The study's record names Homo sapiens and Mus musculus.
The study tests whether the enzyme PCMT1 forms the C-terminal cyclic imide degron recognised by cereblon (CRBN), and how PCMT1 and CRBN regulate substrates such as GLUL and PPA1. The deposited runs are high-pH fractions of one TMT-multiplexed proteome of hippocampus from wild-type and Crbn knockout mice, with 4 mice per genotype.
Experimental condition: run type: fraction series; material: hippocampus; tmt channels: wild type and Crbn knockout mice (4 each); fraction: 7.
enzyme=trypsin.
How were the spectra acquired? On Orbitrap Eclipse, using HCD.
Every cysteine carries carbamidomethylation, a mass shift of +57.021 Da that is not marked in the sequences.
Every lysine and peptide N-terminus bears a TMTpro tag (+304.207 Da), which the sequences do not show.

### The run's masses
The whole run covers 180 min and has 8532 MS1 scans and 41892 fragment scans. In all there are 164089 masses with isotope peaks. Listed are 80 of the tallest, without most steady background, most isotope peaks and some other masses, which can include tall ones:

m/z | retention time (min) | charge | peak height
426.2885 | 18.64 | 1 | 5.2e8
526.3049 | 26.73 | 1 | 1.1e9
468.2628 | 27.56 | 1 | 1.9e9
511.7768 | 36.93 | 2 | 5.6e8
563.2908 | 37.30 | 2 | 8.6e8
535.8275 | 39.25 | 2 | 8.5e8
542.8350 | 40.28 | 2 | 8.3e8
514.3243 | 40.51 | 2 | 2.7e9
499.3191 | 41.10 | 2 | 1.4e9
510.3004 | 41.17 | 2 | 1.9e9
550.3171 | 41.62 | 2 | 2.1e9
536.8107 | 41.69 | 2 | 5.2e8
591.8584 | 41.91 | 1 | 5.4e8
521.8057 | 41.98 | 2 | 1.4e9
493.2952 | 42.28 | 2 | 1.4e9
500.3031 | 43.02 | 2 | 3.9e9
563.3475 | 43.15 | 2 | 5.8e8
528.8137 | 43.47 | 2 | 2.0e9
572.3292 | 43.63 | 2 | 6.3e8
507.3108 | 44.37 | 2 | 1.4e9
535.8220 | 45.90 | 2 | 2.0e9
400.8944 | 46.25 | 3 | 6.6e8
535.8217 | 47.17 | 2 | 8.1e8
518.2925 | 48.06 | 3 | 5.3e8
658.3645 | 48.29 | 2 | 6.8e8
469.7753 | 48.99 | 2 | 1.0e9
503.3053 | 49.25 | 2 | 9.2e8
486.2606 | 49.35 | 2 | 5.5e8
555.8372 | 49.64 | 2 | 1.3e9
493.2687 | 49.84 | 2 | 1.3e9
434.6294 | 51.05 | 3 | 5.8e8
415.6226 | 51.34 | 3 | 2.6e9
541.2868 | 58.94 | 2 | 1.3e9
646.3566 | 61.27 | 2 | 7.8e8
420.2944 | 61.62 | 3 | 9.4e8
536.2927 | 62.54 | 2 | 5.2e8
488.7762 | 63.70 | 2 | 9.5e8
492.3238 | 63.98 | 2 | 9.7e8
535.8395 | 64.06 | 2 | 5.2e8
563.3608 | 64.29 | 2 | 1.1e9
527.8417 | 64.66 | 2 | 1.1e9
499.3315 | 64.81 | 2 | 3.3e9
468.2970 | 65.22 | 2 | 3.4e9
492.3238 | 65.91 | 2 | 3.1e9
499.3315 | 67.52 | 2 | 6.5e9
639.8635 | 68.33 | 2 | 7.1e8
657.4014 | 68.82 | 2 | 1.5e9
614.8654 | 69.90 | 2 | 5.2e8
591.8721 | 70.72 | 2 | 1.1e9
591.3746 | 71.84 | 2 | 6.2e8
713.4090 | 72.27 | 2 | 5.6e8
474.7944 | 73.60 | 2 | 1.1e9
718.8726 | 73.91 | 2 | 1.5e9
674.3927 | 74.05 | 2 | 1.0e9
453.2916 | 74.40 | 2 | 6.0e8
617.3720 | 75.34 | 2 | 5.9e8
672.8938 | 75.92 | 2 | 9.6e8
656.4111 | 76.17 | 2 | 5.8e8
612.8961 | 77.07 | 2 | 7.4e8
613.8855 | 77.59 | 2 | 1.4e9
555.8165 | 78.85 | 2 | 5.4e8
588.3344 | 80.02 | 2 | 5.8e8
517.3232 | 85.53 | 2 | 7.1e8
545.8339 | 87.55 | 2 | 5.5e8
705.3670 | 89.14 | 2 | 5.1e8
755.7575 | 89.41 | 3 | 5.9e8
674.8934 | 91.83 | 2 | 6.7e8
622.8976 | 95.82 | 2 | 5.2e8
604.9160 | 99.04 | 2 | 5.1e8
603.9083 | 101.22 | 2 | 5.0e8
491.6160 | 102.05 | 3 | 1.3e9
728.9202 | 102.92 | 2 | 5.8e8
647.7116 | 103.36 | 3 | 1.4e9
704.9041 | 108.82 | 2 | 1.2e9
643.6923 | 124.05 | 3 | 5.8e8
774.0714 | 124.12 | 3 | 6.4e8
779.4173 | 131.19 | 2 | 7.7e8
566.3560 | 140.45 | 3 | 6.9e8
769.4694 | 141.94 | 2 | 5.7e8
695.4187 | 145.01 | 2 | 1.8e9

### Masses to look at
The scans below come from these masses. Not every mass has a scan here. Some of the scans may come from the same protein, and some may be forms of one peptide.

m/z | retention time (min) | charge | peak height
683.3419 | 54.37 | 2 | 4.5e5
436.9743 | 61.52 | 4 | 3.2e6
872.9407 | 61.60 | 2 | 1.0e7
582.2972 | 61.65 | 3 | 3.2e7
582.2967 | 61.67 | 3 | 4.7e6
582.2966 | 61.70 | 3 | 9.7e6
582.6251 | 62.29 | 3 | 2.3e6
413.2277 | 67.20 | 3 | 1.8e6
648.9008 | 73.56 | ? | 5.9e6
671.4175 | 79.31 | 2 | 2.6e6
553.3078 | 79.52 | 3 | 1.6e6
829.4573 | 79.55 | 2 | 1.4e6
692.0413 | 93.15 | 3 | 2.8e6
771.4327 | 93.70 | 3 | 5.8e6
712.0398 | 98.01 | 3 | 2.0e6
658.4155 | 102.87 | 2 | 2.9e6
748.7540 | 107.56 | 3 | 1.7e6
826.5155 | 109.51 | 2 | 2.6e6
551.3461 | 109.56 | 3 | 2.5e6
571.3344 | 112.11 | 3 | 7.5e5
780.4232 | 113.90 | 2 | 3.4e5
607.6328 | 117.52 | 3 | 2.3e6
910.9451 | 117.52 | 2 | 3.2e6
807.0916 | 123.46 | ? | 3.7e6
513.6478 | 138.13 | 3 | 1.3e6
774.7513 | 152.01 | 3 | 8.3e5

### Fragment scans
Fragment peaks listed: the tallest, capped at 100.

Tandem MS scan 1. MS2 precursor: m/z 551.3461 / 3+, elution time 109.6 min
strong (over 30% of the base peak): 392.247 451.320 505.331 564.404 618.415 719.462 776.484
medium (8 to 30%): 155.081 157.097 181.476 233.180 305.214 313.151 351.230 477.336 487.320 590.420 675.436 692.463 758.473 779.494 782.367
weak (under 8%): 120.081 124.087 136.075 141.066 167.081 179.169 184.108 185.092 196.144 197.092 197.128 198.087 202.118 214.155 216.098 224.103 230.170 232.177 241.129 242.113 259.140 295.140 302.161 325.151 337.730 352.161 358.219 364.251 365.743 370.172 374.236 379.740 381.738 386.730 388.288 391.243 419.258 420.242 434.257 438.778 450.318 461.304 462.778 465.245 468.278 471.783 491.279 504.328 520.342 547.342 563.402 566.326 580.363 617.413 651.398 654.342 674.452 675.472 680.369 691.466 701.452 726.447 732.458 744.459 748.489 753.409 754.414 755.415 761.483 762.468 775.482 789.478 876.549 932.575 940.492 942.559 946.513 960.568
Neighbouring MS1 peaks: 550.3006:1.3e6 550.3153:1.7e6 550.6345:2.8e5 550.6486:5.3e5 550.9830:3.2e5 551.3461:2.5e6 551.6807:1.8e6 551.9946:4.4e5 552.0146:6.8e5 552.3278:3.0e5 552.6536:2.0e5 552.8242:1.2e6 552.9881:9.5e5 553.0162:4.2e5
Interpretation: SLLTGPSQLK [almost certain]
Source protein: Phosphoglucomutase-like protein 5 (Pgm5, Q8BZF8)
Labelled peaks:
ion	m/z
y_1	451.32
b_2	505.33
b_3	618.42
y_2	564.40
b_5	776.48
b_1	392.25
b_4	719.46
y_3-NH3	675.44
b_5-H2O	758.47
tag ion	305.21
y_4	779.49
a_2	477.34
a_3	590.42
y_3	692.46
internal GP	155.08
internal PSQ	313.15
internal PS-CO	157.10
b_2-H2O	487.32
internal PS	185.09
b_4-H2O	701.45
internal GPS-H2O	224.10
y_4-NH3	762.47
internal PSQ-H2O	295.14
internal PS-H2O	167.08
a_4	691.47
a_1	364.25
internal GPS	242.11
internal GPSQ	370.17
b_7	960.57
b_7-H2O	942.56
internal SQ	216.10
y_4-H2O	761.48
y_5^2	438.78
y_5	876.55
internal SQ-H2O	198.09
a_7	932.58
a_5	748.49
y_3-H2O	674.45
y_4-NH3^2	381.74

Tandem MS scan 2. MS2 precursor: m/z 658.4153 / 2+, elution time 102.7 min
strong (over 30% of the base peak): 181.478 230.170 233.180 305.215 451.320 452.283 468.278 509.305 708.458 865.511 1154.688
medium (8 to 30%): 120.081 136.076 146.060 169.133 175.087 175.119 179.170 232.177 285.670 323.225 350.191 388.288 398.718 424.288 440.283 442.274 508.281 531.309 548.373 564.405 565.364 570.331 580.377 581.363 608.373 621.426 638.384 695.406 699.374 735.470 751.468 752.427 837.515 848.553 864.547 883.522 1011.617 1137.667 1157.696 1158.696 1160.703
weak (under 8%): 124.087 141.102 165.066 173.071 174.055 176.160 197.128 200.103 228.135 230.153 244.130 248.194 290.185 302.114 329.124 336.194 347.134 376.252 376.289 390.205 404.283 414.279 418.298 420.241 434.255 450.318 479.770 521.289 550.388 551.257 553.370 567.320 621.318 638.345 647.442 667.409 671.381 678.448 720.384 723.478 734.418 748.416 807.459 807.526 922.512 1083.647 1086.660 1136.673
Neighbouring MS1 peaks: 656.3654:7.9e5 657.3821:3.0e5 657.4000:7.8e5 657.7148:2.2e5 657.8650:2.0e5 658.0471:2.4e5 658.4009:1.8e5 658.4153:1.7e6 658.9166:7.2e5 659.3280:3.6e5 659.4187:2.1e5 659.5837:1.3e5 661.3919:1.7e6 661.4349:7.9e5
Interpretation: FGVSGIK [almost certain]
Source protein: AHNAK nucleoprotein (Ahnak, E9Q616)
Labelled peaks:
ion	m/z
y_1	451.32
tag ion	305.22
b_2	509.31
y_4	708.46
b_6	865.51
b_1	452.28
b_3	608.37
b_5	752.43
y_3	621.43
y_6	864.55
b_4	695.41
a_3	580.38
a_1	424.29
a_6	837.52
imm(F)	120.08
y_2	564.41
b_5-H2O	734.42
y_5	807.53
a_4	667.41
internal GVS	244.13

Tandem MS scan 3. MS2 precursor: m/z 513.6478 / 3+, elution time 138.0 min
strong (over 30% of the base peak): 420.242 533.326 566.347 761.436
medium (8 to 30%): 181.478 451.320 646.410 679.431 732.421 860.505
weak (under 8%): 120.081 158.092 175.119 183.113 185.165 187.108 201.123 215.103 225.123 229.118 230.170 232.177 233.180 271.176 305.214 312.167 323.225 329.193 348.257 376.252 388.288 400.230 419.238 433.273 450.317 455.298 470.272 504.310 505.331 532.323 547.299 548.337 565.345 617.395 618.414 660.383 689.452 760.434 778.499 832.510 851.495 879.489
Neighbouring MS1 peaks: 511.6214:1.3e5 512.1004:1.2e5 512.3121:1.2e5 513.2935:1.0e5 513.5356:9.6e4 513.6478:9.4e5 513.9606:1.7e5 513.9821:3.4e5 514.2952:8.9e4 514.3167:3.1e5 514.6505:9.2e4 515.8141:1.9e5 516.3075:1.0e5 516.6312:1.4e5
Interpretation: DILDVLDK [almost certain]
Source protein: 14-3-3 protein epsilon (Ywhae, P62259)
Labelled peaks:
ion	m/z
b_4	761.44
y_2	566.35
b_2	533.33
b_1	420.24
y_1	451.32
b_3	646.41
y_3	679.43
b_5	860.51
tag ion	305.21
internal LD	229.12
internal DV-CO	187.11
a_2	505.33
a_5	832.51
internal LD-CO	201.12
y_2-H2O	548.34
a_3	618.41
internal DV	215.10
y_4	778.50

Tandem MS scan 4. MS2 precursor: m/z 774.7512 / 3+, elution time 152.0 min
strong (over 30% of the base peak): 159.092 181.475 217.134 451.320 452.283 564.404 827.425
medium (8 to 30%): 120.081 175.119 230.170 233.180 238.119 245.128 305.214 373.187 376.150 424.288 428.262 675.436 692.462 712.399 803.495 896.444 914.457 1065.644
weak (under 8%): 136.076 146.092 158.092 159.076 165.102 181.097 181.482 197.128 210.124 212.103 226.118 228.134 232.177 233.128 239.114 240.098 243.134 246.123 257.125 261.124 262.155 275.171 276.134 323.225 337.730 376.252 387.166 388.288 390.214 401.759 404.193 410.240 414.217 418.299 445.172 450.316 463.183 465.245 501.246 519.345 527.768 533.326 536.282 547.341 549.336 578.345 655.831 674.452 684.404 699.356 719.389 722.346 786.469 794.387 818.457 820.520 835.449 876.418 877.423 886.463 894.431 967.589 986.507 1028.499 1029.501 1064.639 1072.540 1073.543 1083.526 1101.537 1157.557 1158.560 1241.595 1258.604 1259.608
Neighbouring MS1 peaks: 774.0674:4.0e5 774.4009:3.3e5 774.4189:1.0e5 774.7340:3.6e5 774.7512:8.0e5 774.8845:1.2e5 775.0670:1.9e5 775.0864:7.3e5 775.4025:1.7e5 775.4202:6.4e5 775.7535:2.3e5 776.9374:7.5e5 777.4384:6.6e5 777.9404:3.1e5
Interpretation: FPYDSWGTPFQQLK [almost certain]
Source protein: Dual specificity mitogen-activated protein kinase kinase 6 (Map2k6, P70236)
Labelled peaks:
ion	m/z
b_1	452.28
y_1	451.32
imm(W)	159.09
y_2	564.40
b_4	827.43
internal PF-CO	217.13
tag ion	305.21
a_1	424.29
b_5	914.46
imm(F)	120.08
y_3	692.46
internal PF	245.13
internal PFQ	373.19
y_3-NH3	675.44
internal PYD	376.15
b_5-H2O	896.44
b_3	712.40
y_4-NH3	803.50
y_6+i	1065.64
y_4	820.52
internal FQ	276.13
internal PFQQ	501.25
y_6	1064.64
b_7+i	1158.56
imm(Y)	136.08
internal QQ	257.13
y_3-H2O	674.45
y_5	967.59
internal PYDS	463.18
a_3	684.40
b_7	1157.56
internal GT	159.08
a_5	886.46
b_8+i	1259.61
b_8	1258.60
internal PY	261.12
b_2	549.34
internal PY-CO	233.13
internal FQQ	404.19

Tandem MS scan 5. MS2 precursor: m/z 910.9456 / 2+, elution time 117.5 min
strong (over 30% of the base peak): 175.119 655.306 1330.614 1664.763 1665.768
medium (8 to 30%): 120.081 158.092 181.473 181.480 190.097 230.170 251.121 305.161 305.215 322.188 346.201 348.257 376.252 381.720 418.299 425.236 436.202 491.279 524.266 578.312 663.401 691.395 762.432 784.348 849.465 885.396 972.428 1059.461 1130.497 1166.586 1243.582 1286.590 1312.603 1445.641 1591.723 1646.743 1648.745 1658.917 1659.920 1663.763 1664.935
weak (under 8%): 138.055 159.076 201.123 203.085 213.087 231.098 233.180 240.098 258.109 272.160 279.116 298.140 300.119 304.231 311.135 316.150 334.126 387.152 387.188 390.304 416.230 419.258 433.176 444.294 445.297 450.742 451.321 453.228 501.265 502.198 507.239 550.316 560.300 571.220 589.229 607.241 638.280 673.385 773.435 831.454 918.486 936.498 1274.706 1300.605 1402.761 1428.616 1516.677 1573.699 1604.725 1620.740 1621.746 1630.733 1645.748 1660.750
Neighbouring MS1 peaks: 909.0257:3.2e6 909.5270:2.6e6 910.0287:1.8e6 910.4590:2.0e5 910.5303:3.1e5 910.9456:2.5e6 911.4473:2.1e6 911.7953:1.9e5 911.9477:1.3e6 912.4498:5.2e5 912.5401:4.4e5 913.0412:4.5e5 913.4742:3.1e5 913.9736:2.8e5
Interpretation: ADSLASSTEMAMFR [almost certain]
Source protein: Leucine-rich repeat-containing protein 7 (Lrrc7, Q80TE7)
Labelled peaks:
ion	m/z
y_12	1330.61
y_1	175.12
y_5	655.31
b_4	691.40
b_2	491.28
b_5	762.43
tag ion	305.22
b_3	578.31
y_2-NH3	305.16
y_10	1130.50
b_1	376.25
y_4	524.27
y_9	1059.46
y_13	1445.64
y_12-H2O	1312.60
a_1	348.26
y_1-NH3	158.09
y_2	322.19
y_11	1243.58
y_8	972.43
y_3-NH3	436.20
b_9	1166.59
internal MF-CO	251.12
y_6	784.35
imm(F)	120.08
a_4	663.40
y_7	885.40
b_6	849.47
internal MA	203.09
y_3	453.23
b_7-H2O	918.49
internal DSLA	387.19
internal TE	231.10
b_6-H2O	831.45
internal DSL-H2O	298.14
a_3	550.32
b_3-H2O	560.30
internal MF	279.12
y_5-NH3	638.28
internal TEMA	433.18
internal SL	201.12
y_13-NH3	1428.62
b_7	936.50
internal TE-H2O	213.09
y_4-NH3	507.24
b_4-H2O	673.39
internal SLA	272.16
internal MAM	334.13
internal AS	159.08
internal DSL	316.15

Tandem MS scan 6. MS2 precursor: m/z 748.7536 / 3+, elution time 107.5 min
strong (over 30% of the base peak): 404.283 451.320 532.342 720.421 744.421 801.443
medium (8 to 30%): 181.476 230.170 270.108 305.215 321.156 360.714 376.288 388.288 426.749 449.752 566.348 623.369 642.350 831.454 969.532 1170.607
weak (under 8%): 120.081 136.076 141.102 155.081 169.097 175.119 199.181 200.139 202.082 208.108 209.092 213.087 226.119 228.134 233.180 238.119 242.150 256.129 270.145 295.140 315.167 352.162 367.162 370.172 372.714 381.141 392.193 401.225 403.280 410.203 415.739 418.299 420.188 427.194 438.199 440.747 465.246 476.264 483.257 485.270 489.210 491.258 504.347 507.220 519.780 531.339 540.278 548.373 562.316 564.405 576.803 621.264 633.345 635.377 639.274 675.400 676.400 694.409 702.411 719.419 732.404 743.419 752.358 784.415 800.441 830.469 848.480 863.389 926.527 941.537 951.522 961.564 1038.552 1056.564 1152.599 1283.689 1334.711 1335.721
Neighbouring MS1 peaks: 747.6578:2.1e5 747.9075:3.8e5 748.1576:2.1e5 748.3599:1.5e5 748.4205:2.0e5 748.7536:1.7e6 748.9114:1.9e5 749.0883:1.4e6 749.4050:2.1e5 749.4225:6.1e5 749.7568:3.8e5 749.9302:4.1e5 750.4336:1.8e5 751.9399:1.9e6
Interpretation: VQPDGPASNLLQPGDK [almost certain]
Source protein: Leucine-rich repeat-containing protein 7 (Lrrc7, Q80TE7)
Labelled peaks:
ion	m/z
b_2	532.34
y_4	720.42
b_5	801.44
b_1	404.28
y_1	451.32
b_4	744.42
y_3	623.37
tag ion	305.22
y_5-NH3	831.45
b_9	1170.61
b_7	969.53
internal PDG	270.11
y_4^2	360.71
y_2	566.35
a_1	376.29
y_5-H2O^2	415.74
a_2	504.35
internal SN	202.08
internal SNL	315.17
internal GP	155.08
internal PAS-H2O	238.12
y_5-H2O	830.47
internal PA	169.10
internal PASN	370.17
internal PASNL	483.26
b_10	1283.69
b_8-H2O	1038.55
internal QP	226.12
internal PDGPA	438.20
internal NL	228.13
internal PDGP	367.16
y_6	961.56
internal PA-CO	141.10
a_7	941.54
b_9-H2O	1152.60
y_4-H2O	702.41
b_8	1056.56
internal LQ	242.15
internal NL-CO	200.14
internal PAS	256.13
b_5-NH3	784.42
y_5	848.48
internal PD	213.09
b_7-H2O	951.52

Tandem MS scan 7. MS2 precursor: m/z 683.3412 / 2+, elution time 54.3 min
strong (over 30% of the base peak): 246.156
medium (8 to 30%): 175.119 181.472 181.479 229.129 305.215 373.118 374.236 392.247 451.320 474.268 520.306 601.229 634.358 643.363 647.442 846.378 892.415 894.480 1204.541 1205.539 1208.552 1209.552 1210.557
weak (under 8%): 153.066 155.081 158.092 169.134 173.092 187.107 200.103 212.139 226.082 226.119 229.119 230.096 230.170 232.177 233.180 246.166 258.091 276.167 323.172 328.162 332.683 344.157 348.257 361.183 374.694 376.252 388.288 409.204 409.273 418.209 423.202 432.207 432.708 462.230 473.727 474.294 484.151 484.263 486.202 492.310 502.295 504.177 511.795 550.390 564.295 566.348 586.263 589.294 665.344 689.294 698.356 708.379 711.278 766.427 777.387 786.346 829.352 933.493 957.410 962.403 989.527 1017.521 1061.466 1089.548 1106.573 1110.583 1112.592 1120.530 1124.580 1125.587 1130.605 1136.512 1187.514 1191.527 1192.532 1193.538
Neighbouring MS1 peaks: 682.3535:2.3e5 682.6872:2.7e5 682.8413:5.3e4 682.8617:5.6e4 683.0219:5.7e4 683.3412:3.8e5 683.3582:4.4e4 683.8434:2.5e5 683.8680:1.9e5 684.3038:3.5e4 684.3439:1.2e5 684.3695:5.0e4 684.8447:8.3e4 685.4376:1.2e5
Interpretation: SQPCDLDAR [almost certain]
Source protein: Protein FAM53C (Fam53c, Q8BXQ8)
Labelled peaks:
ion	m/z
y_2	246.16
y_4	474.27
b_2	520.31
y_1	175.12
b_1	392.25
y_7	846.38
internal PCD	373.12
tag ion	305.22
internal PCDLD	601.23
b_5	892.42
y_2-NH3	229.13
b_7	1120.53
b_2-H2O	502.30
a_2	492.31
y_1-NH3	158.09
y_7-NH3	829.35
internal PCDL	486.20
y_3	361.18
y_5	589.29
b_4	777.39
y_8-NH3	957.41
internal CDLD	504.18
y_3-NH3	344.16

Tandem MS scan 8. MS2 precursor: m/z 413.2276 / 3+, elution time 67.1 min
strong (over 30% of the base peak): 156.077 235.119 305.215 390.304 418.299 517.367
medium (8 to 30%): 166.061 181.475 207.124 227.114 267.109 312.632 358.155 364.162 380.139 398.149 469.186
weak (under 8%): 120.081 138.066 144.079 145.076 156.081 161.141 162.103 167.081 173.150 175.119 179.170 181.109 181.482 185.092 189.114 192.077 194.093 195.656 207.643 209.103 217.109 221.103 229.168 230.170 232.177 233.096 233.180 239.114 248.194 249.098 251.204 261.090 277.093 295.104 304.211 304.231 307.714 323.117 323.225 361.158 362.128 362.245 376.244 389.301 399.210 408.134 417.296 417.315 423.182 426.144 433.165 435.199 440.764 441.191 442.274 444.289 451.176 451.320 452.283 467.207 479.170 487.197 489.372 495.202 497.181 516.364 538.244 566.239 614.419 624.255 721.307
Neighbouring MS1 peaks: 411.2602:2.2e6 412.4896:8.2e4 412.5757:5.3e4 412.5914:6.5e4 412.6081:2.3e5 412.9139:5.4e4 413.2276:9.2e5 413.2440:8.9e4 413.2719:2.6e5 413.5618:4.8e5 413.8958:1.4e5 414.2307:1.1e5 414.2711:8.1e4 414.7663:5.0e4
Interpretation: LVPHQ[Deamidated]MAH [almost certain]
Source protein: Cytochrome c oxidase subunit 5B, mitochondrial (Cox5b, P19536)
Labelled peaks:
ion	m/z
b_1	418.30
y_1	156.08
b_2	517.37
a_1	390.30
internal PH	235.12
tag ion	305.22
internal HQ[Deamidated]	267.11
y_2	227.11
y_4-H2O	469.19
internal PHQ[Deamidated]	364.16
internal PH-CO	207.12
y_5^2	312.63
internal HQ[Deamidated]M	398.15
y_3	358.16
a_2	489.37
y_4	487.20
y_2-H2O	209.10
internal HQ[Deamidated]-CO	239.11
b_4^2	376.24
y_5	624.26
internal PHQ[Deamidated]M	495.20
internal PHQ[Deamidated]MA	566.24
internal Q[Deamidated]M-CO	233.10
b_3	614.42
b_5^2	440.76
y_6	721.31
internal Q[Deamidated]M	261.09
y_1-H2O	138.07
y_6^2	361.16

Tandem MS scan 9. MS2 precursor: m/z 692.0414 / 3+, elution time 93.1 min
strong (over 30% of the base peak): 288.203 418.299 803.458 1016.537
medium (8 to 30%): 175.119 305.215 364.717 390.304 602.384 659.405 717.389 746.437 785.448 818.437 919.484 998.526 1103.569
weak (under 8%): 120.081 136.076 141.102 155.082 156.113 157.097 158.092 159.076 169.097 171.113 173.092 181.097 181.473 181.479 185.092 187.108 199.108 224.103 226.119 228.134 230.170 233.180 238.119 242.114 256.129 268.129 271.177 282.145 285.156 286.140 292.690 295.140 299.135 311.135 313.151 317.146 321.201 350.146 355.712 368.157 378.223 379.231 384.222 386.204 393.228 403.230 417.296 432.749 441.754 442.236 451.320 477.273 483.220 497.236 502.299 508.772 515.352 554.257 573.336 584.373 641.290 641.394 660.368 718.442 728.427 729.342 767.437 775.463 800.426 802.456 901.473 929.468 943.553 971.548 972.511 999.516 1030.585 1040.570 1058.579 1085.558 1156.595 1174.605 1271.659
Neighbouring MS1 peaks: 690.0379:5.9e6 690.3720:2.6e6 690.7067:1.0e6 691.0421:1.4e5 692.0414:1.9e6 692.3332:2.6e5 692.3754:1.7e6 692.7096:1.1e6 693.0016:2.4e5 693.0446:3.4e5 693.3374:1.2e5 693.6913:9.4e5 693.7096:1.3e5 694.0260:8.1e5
Interpretation: LPSGSGPASPTTGSAVDIR [almost certain]
Source protein: AHNAK nucleoprotein (Ahnak, E9Q616)
Labelled peaks:
ion	m/z
b_1	418.30
y_2	288.20
y_10	1016.54
b_6	803.46
y_8	818.44
y_7	717.39
y_9	919.48
a_1	390.30
y_1	175.12
y_11	1103.57
b_6-H2O	785.45
b_5	746.44
tag ion	305.22
b_4	659.41
b_3	602.38
y_10-H2O	998.53
internal PA	169.10
internal PSGSGP	483.22
internal PAS	256.13
internal AV	171.11
y_12	1174.61
y_6	660.37
internal GP	155.08
internal PA-CO	141.10
b_3-H2O	584.37
y_2-NH3	271.18
b_5-H2O	728.43
a_5	718.44
internal PS	185.09
b_8	971.55
y_5	573.34
y_3	403.23
internal PSG-H2O	224.10
b_9	1058.58
a_8	943.55
internal PS-CO	157.10
internal PT-H2O	181.10
internal PT	199.11
internal PAS-H2O	238.12
internal GPA	226.12
internal SGPA	313.15
b_4-H2O	641.39
internal PSG	242.11
internal AS	159.08
a_6	775.46
a_9	1030.59
internal GSGP	299.14
y_1-NH3	158.09
internal SPT-H2O	268.13
y_9-H2O	901.47
internal SPT	286.14
b_9-H2O	1040.57
y_10-NH3	999.52
y_4	502.30
y_10^2	508.77
y_11-H2O	1085.56
y_13	1271.66
y_12-H2O	1156.60
internal TGSA	317.15
y_3-NH3	386.20
y_8-H2O	800.43
b_2	515.35

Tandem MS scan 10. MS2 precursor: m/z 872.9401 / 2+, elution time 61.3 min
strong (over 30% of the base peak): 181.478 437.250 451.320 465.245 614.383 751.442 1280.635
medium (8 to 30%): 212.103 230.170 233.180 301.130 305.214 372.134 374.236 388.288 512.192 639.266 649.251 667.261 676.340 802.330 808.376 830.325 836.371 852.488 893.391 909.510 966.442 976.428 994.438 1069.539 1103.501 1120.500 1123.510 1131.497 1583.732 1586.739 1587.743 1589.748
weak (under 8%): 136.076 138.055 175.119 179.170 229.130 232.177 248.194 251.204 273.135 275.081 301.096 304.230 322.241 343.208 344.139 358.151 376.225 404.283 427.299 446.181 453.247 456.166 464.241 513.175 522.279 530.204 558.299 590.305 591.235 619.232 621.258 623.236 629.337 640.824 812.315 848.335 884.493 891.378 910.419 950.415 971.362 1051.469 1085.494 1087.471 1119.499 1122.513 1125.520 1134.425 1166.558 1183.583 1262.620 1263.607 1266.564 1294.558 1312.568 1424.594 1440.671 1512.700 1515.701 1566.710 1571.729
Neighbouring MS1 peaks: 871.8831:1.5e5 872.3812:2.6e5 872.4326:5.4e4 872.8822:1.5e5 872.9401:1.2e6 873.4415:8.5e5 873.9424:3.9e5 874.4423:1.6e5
Interpretation: CPNCGTHYK [almost certain]
Source protein: Cytochrome c oxidase subunit 5B, mitochondrial (Cox5b, P19536)
Labelled peaks:
ion	m/z
b_1	465.25
a_1	437.25
y_2	614.38
y_1	451.32
y_8	1280.64
y_3	751.44
tag ion	305.21
b_7	1131.50
b_6	994.44
internal PNCGTH	667.26
b_8-NH3^2	639.27
y_5	909.51
a_7	1103.50
b_3	676.34
y_6	1069.54
internal PNC	372.13
y_4	852.49
b_5	893.39
b_6-H2O	976.43
b_4	836.37
a_4	808.38
a_6	966.44
internal PN	212.10
internal HY	301.13
a_8	1266.56
y_7	1183.58
imm(Y)	136.08
y_8^2	640.82
b_8	1294.56
y_7-NH3	1166.56
internal PNCGT	530.20
internal NC	275.08
y_8-H2O	1262.62
internal HY-CO	273.14
y_8-NH3	1263.61
internal CGTH	456.17

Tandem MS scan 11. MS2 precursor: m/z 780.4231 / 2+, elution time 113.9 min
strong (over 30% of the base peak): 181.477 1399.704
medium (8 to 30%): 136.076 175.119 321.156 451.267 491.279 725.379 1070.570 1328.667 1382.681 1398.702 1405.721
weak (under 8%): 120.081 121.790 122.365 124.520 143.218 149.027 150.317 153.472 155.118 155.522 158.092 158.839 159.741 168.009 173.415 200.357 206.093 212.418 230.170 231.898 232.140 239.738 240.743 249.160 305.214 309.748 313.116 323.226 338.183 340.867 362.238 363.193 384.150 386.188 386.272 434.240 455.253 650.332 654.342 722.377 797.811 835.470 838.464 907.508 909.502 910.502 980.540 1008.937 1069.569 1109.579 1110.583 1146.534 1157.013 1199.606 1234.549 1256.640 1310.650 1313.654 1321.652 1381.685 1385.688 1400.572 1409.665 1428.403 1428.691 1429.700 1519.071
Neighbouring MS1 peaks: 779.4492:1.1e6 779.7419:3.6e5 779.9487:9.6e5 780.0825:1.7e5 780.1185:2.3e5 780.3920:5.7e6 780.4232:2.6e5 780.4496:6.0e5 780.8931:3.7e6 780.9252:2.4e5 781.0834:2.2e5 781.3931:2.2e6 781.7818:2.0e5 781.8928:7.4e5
Interpretation: GEYALAAELYR [almost certain]
Source protein: E3 ubiquitin-protein ligase SHPRH (Shprh, Q7TPQ3)
Labelled peaks:
ion	m/z
y_1	175.12
b_4	725.38
imm(Y)	136.08
y_3	451.27
y_2-NH3	321.16
b_2	491.28
b_3	654.34
b_6+i	910.50
b_5	838.46
b_6	909.50
y_9	1069.57
y_1-NH3	158.09
y_3-NH3	434.24
b_7	980.54
tag ion	305.21
y_2	338.18
b_8	1109.58
y_7	835.47
b_1	362.24
y_6	722.38

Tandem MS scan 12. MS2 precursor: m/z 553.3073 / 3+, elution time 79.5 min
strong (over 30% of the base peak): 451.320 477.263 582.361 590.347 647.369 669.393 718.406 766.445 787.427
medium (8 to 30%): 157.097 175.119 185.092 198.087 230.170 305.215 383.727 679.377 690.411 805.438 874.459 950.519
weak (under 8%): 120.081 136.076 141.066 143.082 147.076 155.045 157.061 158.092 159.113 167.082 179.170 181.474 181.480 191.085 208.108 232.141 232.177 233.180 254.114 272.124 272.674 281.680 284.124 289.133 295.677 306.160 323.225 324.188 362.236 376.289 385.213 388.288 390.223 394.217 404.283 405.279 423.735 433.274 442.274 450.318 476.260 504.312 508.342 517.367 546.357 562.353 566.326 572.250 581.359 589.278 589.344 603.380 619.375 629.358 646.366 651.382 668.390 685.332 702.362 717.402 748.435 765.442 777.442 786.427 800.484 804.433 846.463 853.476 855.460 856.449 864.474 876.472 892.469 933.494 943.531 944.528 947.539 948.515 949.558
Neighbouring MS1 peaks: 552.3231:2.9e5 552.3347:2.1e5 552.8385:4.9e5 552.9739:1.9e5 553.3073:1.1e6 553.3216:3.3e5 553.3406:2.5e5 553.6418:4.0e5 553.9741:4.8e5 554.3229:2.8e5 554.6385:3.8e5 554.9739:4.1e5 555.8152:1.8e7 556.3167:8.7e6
Interpretation: GDLGASSPSMK [almost certain]
Source protein: AHNAK nucleoprotein (Ahnak, E9Q616)
Labelled peaks:
ion	m/z
b_4	647.37
b_2	477.26
y_3	669.39
y_1	451.32
y_2	582.36
b_5	718.41
y_4	766.45
b_3	590.35
b_6-H2O	787.43
internal SP-CO	157.10
internal SP	185.09
a_5	690.41
tag ion	305.22
b_6	805.44
y_4^2	383.73
b_7-H2O	874.46
b_7	892.47
a_7	864.47
a_6	777.44
internal SP-H2O	167.08
a_3	562.35
y_3-H2O	651.38
b_1	362.24
y_5	853.48
b_4-H2O	629.36
internal SSP-H2O	254.11
y_4-H2O	748.44
internal SSP	272.12
a_4	619.38

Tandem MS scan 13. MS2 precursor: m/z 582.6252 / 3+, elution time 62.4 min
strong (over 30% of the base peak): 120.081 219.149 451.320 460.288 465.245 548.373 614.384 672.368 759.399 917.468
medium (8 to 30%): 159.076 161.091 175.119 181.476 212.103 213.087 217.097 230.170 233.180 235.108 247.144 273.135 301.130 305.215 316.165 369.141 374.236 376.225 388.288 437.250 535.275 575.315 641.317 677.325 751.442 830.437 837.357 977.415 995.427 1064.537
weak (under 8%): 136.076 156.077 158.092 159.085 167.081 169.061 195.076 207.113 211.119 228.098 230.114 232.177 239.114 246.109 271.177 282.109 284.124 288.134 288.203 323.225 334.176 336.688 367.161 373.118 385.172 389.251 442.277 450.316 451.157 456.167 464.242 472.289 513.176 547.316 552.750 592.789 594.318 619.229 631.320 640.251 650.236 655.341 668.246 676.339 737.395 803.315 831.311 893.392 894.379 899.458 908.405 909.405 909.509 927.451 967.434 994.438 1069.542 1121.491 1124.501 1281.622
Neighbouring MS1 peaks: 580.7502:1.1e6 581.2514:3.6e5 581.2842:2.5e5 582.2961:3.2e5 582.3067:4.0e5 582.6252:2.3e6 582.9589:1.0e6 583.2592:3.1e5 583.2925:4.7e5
Relative to scan 10, the neutral mass is about 0.99 Da heavier. The peaks in common include that scan's b_1, y_1, y_2, y_3, y_5 and y_6. Moved by the same mass: scan 10's b_3 to 677.33, b_4 to 837.36, b_5 to 894.38, b_6 to 995.43, y_8 to 1281.62.
Interpretation: CPN[Deamidated]CGTHYK [almost certain]
Source protein: Cytochrome c oxidase subunit 5B, mitochondrial (Cox5b, P19536)
Labelled peaks:
ion	m/z
b_1	465.25
y_1	451.32
y_2	614.38
b_3	677.33
tag ion	305.22
a_1	437.25
y_3	751.44
b_6	995.43
y_3^2	376.23
b_6-H2O	977.42
b_4	837.36
y_6^2	535.28
y_8^2	641.32
b_5	894.38
imm(Y)	136.08
y_6	1069.54
y_8	1281.62
internal CGTH	456.17
y_5	909.51
internal PN[Deamidated]C	373.12
internal PN[Deamidated]CGTH	668.25
a_6	967.43
y_7^2	592.79

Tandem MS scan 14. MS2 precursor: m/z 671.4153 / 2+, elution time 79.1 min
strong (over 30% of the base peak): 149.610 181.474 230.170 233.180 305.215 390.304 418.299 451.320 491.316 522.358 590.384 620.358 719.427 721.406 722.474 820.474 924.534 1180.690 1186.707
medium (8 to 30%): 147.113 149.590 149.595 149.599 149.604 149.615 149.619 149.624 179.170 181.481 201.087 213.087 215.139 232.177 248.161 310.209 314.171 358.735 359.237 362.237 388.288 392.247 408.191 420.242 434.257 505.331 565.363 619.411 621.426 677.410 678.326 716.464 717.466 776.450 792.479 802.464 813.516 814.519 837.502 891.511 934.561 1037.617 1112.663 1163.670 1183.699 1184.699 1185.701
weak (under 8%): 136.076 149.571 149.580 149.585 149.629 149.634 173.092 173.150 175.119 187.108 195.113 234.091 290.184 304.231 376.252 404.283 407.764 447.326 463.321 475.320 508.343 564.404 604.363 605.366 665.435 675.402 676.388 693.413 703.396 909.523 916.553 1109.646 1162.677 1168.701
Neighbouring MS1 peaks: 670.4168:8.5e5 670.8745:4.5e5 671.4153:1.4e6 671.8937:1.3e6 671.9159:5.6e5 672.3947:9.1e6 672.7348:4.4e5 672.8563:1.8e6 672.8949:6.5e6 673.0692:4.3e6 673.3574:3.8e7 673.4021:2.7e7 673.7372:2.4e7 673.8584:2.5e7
Interpretation: ISDTVAK [almost certain]
Source protein: DNA-directed RNA polymerase II subunit GRINL1A (Polr2m, Q6P6I6)
Labelled peaks:
ion	m/z
y_1	451.32
tag ion	305.22
y_2	522.36
b_3	620.36
b_1	418.30
b_5	820.47
b_4	721.41
a_1	390.30
y_4	722.47
y_6	924.53
b_6	891.51
b_5-H2O	802.46
a_5	792.48
y_3	621.43
b_2	505.33
y_5	837.50
a_4	693.41
b_4-H2O	703.40

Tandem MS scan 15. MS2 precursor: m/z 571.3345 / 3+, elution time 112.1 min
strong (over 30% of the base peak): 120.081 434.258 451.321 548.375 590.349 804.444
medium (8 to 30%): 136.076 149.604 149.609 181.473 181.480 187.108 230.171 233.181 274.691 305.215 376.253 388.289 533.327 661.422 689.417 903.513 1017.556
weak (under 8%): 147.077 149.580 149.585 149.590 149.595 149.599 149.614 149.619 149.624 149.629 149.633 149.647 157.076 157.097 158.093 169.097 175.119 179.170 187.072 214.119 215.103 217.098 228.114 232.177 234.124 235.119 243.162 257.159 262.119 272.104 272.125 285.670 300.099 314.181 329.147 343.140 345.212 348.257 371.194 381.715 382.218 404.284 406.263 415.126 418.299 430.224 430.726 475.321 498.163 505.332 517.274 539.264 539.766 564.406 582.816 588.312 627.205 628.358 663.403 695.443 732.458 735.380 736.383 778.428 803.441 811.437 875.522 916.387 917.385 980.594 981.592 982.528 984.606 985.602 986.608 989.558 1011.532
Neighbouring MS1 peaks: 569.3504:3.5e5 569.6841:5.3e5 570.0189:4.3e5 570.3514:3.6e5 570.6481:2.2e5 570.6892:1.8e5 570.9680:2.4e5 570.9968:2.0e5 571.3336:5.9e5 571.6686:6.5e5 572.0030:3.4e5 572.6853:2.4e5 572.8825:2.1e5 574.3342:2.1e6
Interpretation: EVGVDVNFPK [almost certain]
Source protein: AHNAK nucleoprotein (Ahnak, E9Q616)
Labelled peaks:
ion	m/z
b_5	804.44
y_2	548.38
y_1	451.32
b_3	590.35
b_1	434.26
imm(F)	120.08
y_2^2	274.69
b_4	689.42
b_2	533.33
internal VD-CO	187.11
tag ion	305.22
b_7	1017.56
b_6	903.51
a_4	661.42
a_1	406.26
internal NF-CO	234.12
internal VD	215.10
internal GVD	272.13
a_2	505.33
internal VN	214.12
internal VG	157.10
y_3	695.44
internal DVN	329.15
internal VGVD	371.19
a_7	989.56
internal NF	262.12
a_6	875.52

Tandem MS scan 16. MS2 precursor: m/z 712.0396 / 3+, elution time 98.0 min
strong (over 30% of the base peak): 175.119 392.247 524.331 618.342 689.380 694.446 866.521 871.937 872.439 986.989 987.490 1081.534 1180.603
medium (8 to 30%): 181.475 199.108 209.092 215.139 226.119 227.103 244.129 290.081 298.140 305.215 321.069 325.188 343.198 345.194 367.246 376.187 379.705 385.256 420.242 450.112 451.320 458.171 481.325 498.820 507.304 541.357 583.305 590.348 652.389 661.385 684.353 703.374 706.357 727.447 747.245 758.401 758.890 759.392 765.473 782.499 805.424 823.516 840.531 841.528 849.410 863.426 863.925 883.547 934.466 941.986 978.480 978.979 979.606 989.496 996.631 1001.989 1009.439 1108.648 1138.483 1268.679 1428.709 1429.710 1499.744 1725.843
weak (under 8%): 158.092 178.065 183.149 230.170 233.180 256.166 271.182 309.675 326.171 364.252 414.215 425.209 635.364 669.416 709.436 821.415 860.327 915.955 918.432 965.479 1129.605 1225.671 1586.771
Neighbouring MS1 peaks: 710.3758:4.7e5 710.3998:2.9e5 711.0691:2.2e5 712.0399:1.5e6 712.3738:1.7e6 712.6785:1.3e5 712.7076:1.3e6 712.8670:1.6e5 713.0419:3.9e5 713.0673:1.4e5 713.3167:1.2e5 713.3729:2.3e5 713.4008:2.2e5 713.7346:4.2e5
Interpretation: SPEACCELTLQPLRR [almost certain]
Source protein: Uroporphyrinogen decarboxylase (Urod, P70697)
Labelled peaks:
ion	m/z
y_1	175.12
b_3	618.34
b_4	689.38
b_1	392.25
y_4-NH3	524.33
y_14^2+i	872.44
y_7-NH3	866.52
y_14^2	871.94
internal PE	227.10
y_12^2+i	759.39
b_5	849.41
y_12^2	758.89
y_4	541.36
y_8-NH3	979.61
internal PEA	298.14
y_5-NH3	652.39
y_6-NH3	765.47
internal QP	226.12
y_10-NH3	1268.68
b_7	1138.48
internal TLQ	343.20
internal CE	290.08
y_7	883.55
y_11-NH3+i	1429.71
internal PLR	367.25
y_12-NH3	1499.74
y_9-NH3	1108.65
internal PE-H2O	209.09
internal TLQ-H2O	325.19
y_8^2	498.82
y_14-NH3^2+i	863.93
tag ion	305.22
internal CCE	450.11
internal PE-CO	199.11
y_11-NH3	1428.71
internal PEACCE	747.25
y_14-NH3^2	863.43
a_4	661.39
internal PEAC	458.17
y_8	996.63
y_14-NH3	1725.84
internal CC	321.07
y_6	782.50
a_3	590.35
b_6	1009.44
internal LT	215.14
a_5	821.42
y_1-NH3	158.09
y_5	669.42
a_1	364.25
y_4^2	271.18

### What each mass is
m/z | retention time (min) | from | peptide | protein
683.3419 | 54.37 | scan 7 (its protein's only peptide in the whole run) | SQPCDLDAR | Fam53c (rests on one peptide)
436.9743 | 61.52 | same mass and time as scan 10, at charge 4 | CPNCGTHYK | Cox5b
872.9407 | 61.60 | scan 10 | CPNCGTHYK | Cox5b
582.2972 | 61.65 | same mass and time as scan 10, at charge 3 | CPNCGTHYK | Cox5b
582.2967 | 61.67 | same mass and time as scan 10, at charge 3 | CPNCGTHYK | Cox5b
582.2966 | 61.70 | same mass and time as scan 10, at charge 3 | CPNCGTHYK | Cox5b
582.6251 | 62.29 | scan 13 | CPN[Deamidated]CGTHYK | Cox5b
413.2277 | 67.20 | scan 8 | LVPHQ[Deamidated]MAH | Cox5b
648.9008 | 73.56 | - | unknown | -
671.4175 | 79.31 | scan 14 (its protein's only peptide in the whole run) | ISDTVAK | Polr2m (rests on one peptide)
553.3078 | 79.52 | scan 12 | GDLGASSPSMK | Ahnak
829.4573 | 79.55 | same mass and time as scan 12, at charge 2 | GDLGASSPSMK | Ahnak
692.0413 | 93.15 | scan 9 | LPSGSGPASPTTGSAVDIR | Ahnak
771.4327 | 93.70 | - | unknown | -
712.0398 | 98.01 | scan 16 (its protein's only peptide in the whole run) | SPEACCELTLQPLRR | Urod (rests on one peptide)
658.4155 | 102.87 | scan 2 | FGVSGIK | Ahnak
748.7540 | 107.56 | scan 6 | VQPDGPASNLLQPGDK | Lrrc7
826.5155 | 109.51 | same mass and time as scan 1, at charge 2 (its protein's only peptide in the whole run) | SLLTGPSQLK | Pgm5 (rests on one peptide)
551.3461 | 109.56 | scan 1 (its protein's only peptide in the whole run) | SLLTGPSQLK | Pgm5 (rests on one peptide)
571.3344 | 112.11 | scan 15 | EVGVDVNFPK | Ahnak
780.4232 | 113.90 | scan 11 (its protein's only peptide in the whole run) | GEYALAAELYR | Shprh (rests on one peptide)
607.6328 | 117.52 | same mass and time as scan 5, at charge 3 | ADSLASSTEMAMFR | Lrrc7
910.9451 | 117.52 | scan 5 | ADSLASSTEMAMFR | Lrrc7
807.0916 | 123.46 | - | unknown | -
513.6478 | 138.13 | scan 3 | DILDVLDK | Ywhae
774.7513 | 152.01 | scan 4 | FPYDSWGTPFQQLK | Map2k6

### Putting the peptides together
- Scans 2, 9, 12 and 15: 4 peptides of AHNAK nucleoprotein (Ahnak, E9Q616). These scans cover residues 209-227, 3210-3216, 5093-5103 and 5450-5459 of its 5656 residues.
- Scans 5 and 6: 2 peptides of Leucine-rich repeat-containing protein 7 (Lrrc7, Q80TE7). These scans cover residues 1116-1129 and 1437-1452 of its 1490 residues.
- Scans 8, 10 and 13: 2 peptides of Cytochrome c oxidase subunit 5B, mitochondrial (Cox5b, P19536). These scans cover residues 112-128 of its 128 residues.